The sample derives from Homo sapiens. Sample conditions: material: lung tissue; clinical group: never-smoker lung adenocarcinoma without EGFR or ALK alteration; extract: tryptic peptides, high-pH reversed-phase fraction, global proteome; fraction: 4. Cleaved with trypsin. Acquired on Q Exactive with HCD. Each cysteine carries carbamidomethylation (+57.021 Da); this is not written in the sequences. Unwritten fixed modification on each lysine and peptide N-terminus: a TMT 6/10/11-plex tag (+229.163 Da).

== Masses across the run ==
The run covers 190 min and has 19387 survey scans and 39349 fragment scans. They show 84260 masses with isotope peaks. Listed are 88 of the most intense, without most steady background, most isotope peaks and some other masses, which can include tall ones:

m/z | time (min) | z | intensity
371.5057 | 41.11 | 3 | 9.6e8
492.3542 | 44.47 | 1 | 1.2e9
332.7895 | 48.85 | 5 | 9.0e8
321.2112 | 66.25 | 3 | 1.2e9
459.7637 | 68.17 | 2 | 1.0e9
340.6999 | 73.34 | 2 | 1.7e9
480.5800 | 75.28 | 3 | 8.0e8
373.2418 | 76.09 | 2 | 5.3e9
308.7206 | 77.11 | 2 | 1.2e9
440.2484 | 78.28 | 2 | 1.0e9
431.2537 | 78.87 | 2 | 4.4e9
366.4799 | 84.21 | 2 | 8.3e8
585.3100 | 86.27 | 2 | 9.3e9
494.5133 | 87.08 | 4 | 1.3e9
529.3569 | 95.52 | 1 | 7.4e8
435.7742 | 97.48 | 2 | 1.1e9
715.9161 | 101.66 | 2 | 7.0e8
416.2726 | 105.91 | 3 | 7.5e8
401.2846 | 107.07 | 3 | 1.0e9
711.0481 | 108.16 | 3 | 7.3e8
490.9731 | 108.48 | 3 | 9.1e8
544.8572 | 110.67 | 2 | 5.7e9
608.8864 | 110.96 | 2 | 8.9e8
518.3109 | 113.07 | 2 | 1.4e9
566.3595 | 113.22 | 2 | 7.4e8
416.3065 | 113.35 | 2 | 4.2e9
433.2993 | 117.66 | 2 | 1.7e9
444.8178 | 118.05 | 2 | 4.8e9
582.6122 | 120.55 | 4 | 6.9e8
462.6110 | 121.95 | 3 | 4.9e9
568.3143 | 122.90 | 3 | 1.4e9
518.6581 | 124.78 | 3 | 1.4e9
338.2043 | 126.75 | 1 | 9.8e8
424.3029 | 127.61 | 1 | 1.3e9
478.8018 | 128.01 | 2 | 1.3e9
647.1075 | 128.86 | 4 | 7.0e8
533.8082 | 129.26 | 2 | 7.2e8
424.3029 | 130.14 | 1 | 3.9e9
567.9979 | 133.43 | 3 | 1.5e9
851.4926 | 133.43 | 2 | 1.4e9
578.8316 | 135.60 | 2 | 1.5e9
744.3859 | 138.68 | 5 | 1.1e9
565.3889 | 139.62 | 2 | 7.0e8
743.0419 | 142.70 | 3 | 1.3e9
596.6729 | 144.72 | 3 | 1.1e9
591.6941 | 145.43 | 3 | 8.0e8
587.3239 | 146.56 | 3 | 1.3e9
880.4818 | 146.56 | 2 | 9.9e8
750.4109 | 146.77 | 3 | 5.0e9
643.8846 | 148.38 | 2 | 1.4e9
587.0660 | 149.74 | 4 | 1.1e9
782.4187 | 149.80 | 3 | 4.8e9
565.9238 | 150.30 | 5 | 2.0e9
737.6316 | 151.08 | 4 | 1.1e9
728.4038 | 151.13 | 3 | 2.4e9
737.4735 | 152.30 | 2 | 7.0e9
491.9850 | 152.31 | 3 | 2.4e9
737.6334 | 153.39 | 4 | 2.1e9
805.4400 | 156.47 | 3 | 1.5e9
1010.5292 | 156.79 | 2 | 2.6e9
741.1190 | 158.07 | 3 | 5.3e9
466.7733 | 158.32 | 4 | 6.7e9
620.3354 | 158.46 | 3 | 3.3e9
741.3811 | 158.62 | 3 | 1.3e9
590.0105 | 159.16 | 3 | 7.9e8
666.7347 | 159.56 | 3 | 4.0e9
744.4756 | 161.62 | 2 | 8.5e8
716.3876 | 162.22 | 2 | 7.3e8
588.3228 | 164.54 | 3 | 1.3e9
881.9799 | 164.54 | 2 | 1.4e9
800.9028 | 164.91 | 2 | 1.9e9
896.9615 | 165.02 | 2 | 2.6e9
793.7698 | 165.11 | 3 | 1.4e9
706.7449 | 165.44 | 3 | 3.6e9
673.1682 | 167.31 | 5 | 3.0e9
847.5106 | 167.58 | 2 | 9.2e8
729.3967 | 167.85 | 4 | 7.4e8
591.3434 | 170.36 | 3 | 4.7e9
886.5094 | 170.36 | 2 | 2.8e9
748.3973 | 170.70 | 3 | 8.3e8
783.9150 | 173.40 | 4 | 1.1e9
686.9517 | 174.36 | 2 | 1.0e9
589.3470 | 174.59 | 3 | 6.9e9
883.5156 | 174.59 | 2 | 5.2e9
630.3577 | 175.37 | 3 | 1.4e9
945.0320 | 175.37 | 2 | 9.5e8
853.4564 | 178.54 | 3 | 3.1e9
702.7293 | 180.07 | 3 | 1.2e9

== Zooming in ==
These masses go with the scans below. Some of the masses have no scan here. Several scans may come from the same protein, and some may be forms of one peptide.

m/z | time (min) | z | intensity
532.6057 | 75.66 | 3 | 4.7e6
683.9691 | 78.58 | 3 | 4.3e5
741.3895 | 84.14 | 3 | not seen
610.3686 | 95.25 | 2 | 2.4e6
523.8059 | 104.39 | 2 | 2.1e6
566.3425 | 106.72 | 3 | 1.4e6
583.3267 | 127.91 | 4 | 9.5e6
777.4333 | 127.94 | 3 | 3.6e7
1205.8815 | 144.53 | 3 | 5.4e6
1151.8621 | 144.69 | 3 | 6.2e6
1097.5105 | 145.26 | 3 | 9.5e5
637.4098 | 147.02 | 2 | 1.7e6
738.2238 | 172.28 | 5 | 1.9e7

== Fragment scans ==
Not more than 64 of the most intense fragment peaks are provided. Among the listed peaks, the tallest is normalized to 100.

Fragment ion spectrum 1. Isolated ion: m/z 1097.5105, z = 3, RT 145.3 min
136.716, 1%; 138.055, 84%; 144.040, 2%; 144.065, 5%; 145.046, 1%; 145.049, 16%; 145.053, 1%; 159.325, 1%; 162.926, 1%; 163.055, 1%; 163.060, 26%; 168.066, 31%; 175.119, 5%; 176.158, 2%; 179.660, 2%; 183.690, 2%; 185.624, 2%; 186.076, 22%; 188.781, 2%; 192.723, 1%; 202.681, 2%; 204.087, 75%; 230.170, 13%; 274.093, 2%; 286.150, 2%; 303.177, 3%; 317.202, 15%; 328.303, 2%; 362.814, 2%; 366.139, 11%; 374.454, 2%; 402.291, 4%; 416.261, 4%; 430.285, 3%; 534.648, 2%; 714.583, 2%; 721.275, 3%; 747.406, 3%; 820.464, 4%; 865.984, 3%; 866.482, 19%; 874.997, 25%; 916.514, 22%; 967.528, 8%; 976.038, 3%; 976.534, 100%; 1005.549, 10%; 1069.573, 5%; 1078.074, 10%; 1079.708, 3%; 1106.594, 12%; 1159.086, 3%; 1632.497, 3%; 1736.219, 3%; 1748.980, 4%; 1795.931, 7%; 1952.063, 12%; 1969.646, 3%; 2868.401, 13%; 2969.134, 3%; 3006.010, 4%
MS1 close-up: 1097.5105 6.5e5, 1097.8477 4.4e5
Fragment annotation:
138.055 → HexNAc fragment
144.065 → HexNAc fragment
168.066 → HexNAc-2H2O
175.119 → y1
186.076 → HexNAc-H2O
204.087 → HexNAc
230.170 → cleaved tag
286.150 → y2-NH3
303.177 → y2
317.202 → b1
366.139 → HexHexNAc
402.291 → a2
416.261 → y3
430.285 → b2
820.464 → y7
874.997 → Y0++
976.534 → Y1++
1005.549 → y9
1078.074 → Y2++
1106.594 → y10
1748.980 → Y0
1952.063 → Y1
Candidates, best first:
- SIN[Glycan:HexNAc2Hex7]VTGQGFSLIQR isolated at M+1 - 90%
Source protein: Plexin-B2 (PLXNB2, O15031)

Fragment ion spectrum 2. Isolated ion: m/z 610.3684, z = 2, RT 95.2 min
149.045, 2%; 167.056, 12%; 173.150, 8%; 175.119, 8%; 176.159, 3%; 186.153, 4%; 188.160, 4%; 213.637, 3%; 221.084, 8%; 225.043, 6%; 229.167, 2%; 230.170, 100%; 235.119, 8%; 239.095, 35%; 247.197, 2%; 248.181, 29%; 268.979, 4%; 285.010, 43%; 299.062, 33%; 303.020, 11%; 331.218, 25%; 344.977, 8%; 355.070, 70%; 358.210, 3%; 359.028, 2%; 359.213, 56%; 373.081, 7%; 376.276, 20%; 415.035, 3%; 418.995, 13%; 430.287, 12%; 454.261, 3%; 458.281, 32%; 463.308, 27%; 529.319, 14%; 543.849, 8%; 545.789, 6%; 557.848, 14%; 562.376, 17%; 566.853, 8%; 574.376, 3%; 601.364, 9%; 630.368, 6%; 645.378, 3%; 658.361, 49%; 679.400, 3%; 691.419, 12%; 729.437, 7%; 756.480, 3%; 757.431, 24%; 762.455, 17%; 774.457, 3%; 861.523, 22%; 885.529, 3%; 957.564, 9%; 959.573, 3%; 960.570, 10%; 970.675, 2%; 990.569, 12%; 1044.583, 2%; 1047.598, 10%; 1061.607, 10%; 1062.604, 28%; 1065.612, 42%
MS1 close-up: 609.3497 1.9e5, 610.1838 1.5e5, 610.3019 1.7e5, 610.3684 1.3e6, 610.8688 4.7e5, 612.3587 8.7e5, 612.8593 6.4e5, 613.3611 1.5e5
Fragment annotation:
230.170 → cleaved tag
331.218 → a1
359.213 → b1
430.287 → a2
458.281 → b2
463.308 → y2
529.319 → b3
557.848 → b6++
562.376 → y3
601.364 → p-H2O++
630.368 → a4
658.361 → b4
691.419 → y4
729.437 → a5
757.431 → b5
762.455 → y5
861.523 → y6
Candidates, best first:
- EVAEVKS - 85%
Source protein: Mitochondrial proton/calcium exchanger protein (LETM1, O95202)

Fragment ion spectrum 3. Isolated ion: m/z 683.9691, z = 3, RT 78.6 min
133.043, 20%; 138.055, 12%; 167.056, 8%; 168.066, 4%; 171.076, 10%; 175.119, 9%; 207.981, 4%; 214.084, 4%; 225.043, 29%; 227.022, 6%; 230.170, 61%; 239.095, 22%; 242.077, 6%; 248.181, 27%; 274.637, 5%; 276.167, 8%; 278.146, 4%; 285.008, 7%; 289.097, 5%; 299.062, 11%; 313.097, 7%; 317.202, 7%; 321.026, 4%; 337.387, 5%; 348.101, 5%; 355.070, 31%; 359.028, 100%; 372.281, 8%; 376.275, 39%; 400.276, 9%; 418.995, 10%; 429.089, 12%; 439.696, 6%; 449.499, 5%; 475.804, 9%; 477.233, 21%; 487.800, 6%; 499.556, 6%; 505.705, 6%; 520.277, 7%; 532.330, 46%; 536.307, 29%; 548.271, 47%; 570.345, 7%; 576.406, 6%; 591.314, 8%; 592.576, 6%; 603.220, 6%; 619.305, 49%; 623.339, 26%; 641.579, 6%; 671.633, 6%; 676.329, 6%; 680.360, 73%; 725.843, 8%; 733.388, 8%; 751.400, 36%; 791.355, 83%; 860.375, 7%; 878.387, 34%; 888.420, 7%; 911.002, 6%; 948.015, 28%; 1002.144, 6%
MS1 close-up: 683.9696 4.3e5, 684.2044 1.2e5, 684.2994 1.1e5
Fragment annotation:
133.043 → immonium C(cam)
230.170 → cleaved tag
289.097 → CAG internal
317.202 → b1
376.275 → y1
477.233 → b2
520.277 → a3
536.307 → y2
548.271 → b3
591.314 → a4
619.305 → b4
623.339 → y3
676.329 → b5
680.360 → y4
733.388 → y5-H2O
751.400 → y5
791.355 → b6
860.375 → b7-H2O
878.387 → b7
Candidates, best first:
- SCAAGDSCTCAGSCK - 99%
Source protein: Metallothionein-2 (MT2A, P02795)

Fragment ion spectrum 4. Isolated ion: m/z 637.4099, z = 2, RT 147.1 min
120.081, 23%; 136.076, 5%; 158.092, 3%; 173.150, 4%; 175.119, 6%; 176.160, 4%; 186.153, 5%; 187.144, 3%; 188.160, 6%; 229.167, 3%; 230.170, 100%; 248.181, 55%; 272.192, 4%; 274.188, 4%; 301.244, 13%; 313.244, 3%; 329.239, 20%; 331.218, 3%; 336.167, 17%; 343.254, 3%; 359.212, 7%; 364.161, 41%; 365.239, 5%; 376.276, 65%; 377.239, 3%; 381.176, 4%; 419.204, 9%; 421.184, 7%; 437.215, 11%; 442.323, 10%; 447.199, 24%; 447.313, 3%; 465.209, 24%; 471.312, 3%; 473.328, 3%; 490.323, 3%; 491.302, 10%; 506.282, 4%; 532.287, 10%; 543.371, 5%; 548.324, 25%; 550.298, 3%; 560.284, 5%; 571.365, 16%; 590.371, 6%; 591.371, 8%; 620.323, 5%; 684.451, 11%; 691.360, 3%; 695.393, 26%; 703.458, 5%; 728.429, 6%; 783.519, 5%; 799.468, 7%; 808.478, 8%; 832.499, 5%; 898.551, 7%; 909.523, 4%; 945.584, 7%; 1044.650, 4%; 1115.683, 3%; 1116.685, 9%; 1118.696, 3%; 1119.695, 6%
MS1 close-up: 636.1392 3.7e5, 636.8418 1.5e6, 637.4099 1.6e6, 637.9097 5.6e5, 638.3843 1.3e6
Fragment annotation:
230.170 → cleaved tag
301.244 → a1
329.239 → b1
376.276 → y1
442.323 → b2
491.302 → y2
543.371 → a3
571.365 → b3
590.371 → y3
684.451 → b4
703.458 → y4
783.519 → b5
832.499 → y5
898.551 → b6
945.584 → y6
Candidates, best first:
- VIELVDK - 99%
Source protein: Mitochondrial proton/calcium exchanger protein (LETM1, O95202)

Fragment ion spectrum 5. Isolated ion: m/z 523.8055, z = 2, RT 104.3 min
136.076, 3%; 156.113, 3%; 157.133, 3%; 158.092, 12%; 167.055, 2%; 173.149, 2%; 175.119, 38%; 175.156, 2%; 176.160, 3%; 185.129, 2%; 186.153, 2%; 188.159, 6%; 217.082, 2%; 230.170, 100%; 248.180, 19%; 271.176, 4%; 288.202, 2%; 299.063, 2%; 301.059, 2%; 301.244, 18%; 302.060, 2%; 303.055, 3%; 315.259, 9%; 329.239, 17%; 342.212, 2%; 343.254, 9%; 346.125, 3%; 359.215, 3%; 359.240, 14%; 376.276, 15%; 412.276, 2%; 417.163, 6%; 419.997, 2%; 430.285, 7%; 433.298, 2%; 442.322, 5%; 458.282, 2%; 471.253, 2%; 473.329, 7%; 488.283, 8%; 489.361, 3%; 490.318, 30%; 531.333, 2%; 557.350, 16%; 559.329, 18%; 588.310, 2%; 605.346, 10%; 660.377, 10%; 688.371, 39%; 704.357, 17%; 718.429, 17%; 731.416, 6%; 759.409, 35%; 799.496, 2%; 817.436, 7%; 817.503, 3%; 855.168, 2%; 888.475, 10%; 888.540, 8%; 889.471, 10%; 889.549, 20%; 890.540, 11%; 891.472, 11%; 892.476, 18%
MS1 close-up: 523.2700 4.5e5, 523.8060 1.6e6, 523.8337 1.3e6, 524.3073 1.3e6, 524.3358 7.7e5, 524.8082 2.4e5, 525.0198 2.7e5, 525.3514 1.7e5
Fragment annotation:
158.092 → y1-NH3
175.119 → y1
230.170 → cleaved tag
271.176 → y2-NH3
288.202 → y2
315.259 → a1
342.212 → y3-NH3
343.254 → b1
346.125 → SEE internal
359.240 → y3
412.276 → b2-H2O
417.163 → SEEA internal
430.285 → b2
471.253 → y4-NH3
488.283 → y4
531.333 → a3
559.329 → b3
660.377 → a4
688.371 → b4
704.357 → y6
731.416 → a5
759.409 → b5
Candidates, best first:
- ISEEALR - 80%
- LSEEAIR - 20%
Source protein: Thialysine N-epsilon-acetyltransferase (SAT2, Q96F10) (or a close relative)

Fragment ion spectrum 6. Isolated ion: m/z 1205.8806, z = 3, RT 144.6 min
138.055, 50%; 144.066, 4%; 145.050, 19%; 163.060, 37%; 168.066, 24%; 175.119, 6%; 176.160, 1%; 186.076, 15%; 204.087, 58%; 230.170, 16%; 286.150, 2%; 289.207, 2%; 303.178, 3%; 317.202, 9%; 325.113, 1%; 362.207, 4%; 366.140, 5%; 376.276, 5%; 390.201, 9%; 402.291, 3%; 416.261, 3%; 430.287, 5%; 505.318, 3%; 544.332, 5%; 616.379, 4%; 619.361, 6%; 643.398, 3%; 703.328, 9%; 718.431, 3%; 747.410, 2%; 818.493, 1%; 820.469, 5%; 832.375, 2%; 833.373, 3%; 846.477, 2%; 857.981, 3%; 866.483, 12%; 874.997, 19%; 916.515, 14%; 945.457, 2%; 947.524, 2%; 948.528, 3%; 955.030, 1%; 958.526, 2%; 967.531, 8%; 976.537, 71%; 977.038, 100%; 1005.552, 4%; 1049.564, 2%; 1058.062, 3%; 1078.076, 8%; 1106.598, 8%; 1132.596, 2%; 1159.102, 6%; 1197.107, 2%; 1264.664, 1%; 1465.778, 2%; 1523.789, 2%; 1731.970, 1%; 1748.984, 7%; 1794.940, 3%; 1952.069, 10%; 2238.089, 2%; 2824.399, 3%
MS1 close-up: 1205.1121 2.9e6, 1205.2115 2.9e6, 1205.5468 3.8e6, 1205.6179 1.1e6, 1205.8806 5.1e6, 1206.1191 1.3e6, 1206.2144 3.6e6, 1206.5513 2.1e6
Fragment annotation:
138.055 → HexNAc fragment
144.066 → HexNAc fragment
168.066 → HexNAc-2H2O
175.119 → y1
186.076 → HexNAc-H2O
204.087 → HexNAc
230.170 → cleaved tag
286.150 → y2-NH3
289.207 → a1
303.178 → y2
317.202 → b1
366.140 → HexHexNAc
402.291 → a2
416.261 → y3
430.287 → b2
544.332 → b3
616.379 → y5
643.398 → b4
820.469 → y7
874.997 → Y0++
948.528 → y8
976.537 → Y1++
977.038 → Y1++ isotope
1005.552 → y9
1078.076 → Y2++
1106.598 → y10
1159.102 → Y3++
1748.984 → Y0
1952.069 → Y1
Candidates, best first:
- SINVTGQGFSLIQR plus an N-glycan near 1865 Da; its composition is open, taking the precursor as the M+2 isotope peak - 90%
Source protein: Plexin-B2 (PLXNB2, O15031)

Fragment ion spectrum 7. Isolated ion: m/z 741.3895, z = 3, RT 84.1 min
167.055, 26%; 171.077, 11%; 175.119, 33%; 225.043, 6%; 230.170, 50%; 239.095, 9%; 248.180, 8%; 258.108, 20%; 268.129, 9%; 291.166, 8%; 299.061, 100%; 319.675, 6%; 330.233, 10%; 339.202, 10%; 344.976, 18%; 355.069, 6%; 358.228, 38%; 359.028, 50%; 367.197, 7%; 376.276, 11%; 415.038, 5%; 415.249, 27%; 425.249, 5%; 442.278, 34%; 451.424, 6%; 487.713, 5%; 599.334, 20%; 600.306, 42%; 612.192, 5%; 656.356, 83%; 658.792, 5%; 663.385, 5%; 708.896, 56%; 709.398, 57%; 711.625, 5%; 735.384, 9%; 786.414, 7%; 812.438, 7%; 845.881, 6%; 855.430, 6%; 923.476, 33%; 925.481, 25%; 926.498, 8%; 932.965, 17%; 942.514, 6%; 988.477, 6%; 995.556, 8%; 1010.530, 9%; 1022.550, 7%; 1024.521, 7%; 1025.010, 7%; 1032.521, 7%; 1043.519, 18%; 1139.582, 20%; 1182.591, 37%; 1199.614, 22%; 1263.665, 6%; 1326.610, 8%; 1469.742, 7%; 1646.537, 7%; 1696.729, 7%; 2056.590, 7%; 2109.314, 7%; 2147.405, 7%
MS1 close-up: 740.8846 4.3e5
Fragment annotation: no ion series assigned
Candidates, best first: no reliable match

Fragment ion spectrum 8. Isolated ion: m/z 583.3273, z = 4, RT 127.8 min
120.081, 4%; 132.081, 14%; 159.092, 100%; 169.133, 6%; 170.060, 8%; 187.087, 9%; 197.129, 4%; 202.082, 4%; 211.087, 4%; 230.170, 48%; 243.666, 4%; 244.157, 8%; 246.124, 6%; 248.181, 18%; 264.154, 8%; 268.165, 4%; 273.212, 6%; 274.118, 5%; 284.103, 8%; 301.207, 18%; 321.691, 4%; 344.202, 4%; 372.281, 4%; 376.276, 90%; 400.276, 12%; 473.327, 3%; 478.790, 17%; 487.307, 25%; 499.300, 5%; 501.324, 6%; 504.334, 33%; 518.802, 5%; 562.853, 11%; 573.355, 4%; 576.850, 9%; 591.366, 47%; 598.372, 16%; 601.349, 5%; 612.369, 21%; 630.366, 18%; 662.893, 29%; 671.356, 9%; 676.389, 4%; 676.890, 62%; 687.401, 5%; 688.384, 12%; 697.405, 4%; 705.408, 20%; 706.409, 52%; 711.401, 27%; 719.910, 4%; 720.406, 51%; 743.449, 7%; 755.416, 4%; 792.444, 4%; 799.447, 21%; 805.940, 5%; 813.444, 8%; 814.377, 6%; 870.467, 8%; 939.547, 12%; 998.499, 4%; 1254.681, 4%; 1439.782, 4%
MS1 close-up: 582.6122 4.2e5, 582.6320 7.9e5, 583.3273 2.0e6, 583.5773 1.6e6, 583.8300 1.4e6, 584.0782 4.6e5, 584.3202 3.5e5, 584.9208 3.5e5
Fragment annotation:
159.092 → immonium W
169.133 → PV-CO internal
197.129 → PV internal
202.082 → NS internal
230.170 → cleaved tag
244.157 → y2-NH3++
246.124 → SW-CO internal
268.165 → PVA internal
273.212 → a1
274.118 → SW internal
301.207 → b1
344.202 → y4-H2O++
372.281 → a2
376.276 → y1
400.276 → b2
473.327 → a3
478.790 → b7++
487.307 → y2-NH3
501.324 → b3
504.334 → y2
518.802 → b8-NH3++
573.355 → y3-H2O
576.850 → b9++
591.366 → y3
612.369 → b10++
630.366 → b4
676.890 → b11++
687.401 → y4-H2O
688.384 → y4-NH3
705.408 → y4
711.401 → b12-H2O++
720.406 → b12++
743.449 → b5
813.444 → b13++
870.467 → b14++
939.547 → b7-NH3
Candidates, best first:
- AVTELGRPVAESWNSQK - 99%
Source protein: HLA class II histocompatibility antigen, DR beta 3 chain (HLA-DRB3, P79483)

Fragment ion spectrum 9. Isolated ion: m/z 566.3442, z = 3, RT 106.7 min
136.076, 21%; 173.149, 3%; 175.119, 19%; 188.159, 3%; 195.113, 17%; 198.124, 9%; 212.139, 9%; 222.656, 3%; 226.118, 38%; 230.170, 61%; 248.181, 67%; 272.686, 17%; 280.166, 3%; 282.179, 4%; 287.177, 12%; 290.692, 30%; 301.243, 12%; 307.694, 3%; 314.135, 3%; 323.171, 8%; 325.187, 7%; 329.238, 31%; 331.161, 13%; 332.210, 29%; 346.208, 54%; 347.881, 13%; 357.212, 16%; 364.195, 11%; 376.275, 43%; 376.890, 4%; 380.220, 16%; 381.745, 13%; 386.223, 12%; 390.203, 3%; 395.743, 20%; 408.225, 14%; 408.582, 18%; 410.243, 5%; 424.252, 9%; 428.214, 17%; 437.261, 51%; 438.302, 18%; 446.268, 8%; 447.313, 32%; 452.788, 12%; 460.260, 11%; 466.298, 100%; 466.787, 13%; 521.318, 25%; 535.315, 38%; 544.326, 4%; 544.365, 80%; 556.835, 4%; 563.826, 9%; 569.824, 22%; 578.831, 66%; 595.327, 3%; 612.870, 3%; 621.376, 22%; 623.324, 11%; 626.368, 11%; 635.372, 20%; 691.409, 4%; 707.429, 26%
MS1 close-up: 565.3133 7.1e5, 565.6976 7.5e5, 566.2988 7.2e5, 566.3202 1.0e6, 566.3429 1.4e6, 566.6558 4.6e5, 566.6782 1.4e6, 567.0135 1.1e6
Fragment annotation:
136.076 → immonium Y
198.124 → PQ-CO internal
226.118 → PQ internal
230.170 → cleaved tag
272.686 → y3++
282.179 → b3++
301.243 → a1
325.187 → PQV internal
329.238 → b1
346.208 → b4++
376.275 → y1
395.743 → b5++
437.261 → b6-H2O++
438.302 → a2
446.268 → b6++
447.313 → y2
466.298 → b2
544.365 → y3
691.409 → b4
707.429 → y4
Candidates, best first:
- VHPQVTVYPAK - 99%
Source protein: HLA class II histocompatibility antigen, DR beta 3 chain (HLA-DRB3, P79483)

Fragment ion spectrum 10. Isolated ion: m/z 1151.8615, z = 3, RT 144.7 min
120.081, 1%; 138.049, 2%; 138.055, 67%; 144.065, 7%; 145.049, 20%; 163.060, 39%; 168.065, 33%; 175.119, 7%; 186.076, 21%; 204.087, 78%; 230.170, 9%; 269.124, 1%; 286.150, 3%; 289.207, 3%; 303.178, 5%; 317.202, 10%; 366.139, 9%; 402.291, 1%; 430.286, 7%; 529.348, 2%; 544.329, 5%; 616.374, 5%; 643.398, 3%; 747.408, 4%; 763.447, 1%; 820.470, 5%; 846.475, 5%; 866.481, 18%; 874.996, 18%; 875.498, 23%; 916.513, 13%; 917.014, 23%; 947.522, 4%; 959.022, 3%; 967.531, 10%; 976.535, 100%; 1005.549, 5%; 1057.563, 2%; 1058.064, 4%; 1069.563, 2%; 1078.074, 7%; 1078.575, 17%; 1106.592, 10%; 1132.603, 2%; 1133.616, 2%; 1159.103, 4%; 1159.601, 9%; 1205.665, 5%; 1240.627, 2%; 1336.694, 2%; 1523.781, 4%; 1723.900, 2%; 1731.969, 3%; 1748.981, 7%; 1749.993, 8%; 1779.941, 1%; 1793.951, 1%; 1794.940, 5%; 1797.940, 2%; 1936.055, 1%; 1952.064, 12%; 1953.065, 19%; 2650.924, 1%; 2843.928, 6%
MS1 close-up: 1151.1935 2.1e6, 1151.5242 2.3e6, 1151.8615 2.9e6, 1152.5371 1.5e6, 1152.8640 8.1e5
Fragment annotation:
120.081 → immonium F
138.055 → HexNAc fragment
144.065 → HexNAc fragment
168.065 → HexNAc-2H2O
175.119 → y1
186.076 → HexNAc-H2O
204.087 → HexNAc
230.170 → cleaved tag
286.150 → y2-NH3
289.207 → a1
303.178 → y2
317.202 → b1
366.139 → HexHexNAc
402.291 → a2
430.286 → b2
529.348 → y4
544.329 → b3
616.374 → y5
643.398 → b4
763.447 → y6
820.470 → y7
874.996 → Y0++
875.498 → Y0++ isotope
976.535 → Y1++
1005.549 → y9
1078.074 → Y2++
1078.575 → Y2++ isotope
1106.592 → y10
1133.616 → b9
1159.103 → Y3++
1159.601 → Y3++ isotope
1205.665 → y11
1748.981 → Y0
1749.993 → Y0 isotope
1952.064 → Y1
1953.065 → Y1 isotope
Candidates, best first:
- SIN[Glycan:HexNAc2Hex8]VTGQGFSLIQR isolated at M+2 - 90%
Source protein: Plexin-B2 (PLXNB2, O15031)

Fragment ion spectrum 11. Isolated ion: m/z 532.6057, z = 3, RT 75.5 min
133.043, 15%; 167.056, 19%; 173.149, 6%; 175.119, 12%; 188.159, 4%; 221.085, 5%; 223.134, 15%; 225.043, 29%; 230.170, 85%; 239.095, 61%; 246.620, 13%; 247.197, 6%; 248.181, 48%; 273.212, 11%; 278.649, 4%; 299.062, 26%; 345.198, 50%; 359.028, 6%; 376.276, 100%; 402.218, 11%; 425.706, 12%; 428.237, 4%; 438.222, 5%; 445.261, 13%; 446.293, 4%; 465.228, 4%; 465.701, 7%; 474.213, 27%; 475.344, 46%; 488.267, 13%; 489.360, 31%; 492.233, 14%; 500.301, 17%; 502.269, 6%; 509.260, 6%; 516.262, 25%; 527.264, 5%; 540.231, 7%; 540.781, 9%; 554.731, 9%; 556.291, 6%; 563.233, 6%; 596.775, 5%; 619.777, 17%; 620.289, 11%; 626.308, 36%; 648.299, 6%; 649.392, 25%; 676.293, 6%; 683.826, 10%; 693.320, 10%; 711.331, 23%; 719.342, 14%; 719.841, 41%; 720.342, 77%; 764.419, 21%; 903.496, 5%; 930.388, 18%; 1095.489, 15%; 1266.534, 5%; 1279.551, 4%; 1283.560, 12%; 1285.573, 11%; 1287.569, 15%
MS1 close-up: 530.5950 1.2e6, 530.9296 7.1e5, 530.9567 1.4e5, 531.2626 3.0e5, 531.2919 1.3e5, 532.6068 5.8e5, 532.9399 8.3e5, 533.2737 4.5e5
Fragment annotation:
133.043 → immonium C(cam)
230.170 → cleaved tag
345.198 → b1
376.276 → y1
402.218 → b2
465.701 → b6-NH3++
474.213 → b6++
488.267 → a3
489.360 → y2
516.262 → b3
540.781 → y6++
626.308 → y8++
648.299 → a4
649.392 → y3
676.293 → b4
764.419 → y4
903.496 → y5-NH3
930.388 → b6-NH3
Candidates, best first:
- DGNCRDCIK - 99%
Source protein: Mitochondrial import receptor subunit TOM34 (TOMM34, Q15785)

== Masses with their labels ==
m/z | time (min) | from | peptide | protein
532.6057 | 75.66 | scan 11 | DGNCRDCIK | TOMM34
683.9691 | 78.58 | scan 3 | SCAAGDSCTCAGSCK | MT2A
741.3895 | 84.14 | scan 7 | unknown | -
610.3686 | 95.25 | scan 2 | EVAEVKS | LETM1
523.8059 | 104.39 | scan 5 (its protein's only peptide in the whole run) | ISEEALR (I or L uncertain) | SAT2 (or a close relative) (rests on one peptide)
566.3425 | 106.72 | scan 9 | VHPQVTVYPAK | HLA-DRB3
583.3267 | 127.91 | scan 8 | AVTELGRPVAESWNSQK | HLA-DRB3
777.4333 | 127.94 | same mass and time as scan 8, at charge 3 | AVTELGRPVAESWNSQK | HLA-DRB3
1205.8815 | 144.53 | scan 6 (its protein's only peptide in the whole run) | SINVTGQGFSLIQR carrying about 1865 Da of N-glycan of unsettled composition, taking the precursor as the M+2 isotope peak | PLXNB2 (rests on one peptide)
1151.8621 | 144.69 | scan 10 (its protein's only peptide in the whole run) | SIN[Glycan:HexNAc2Hex8]VTGQGFSLIQR isolated at M+2 | PLXNB2 (rests on one peptide)
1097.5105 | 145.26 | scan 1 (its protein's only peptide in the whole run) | SIN[Glycan:HexNAc2Hex7]VTGQGFSLIQR isolated at M+1 | PLXNB2 (rests on one peptide)
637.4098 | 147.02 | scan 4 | VIELVDK | LETM1
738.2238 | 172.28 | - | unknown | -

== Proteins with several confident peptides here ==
- Scans 2 and 4: 2 peptides of Mitochondrial proton/calcium exchanger protein (LETM1, O95202). These scans cover residues 691-697 and 733-739 of its 739 residues.
- Scans 8 and 9: 2 peptides of HLA class II histocompatibility antigen, DR beta 3 chain (HLA-DRB3, P79483). These scans cover residues 78-94 and 124-134 of its 266 residues.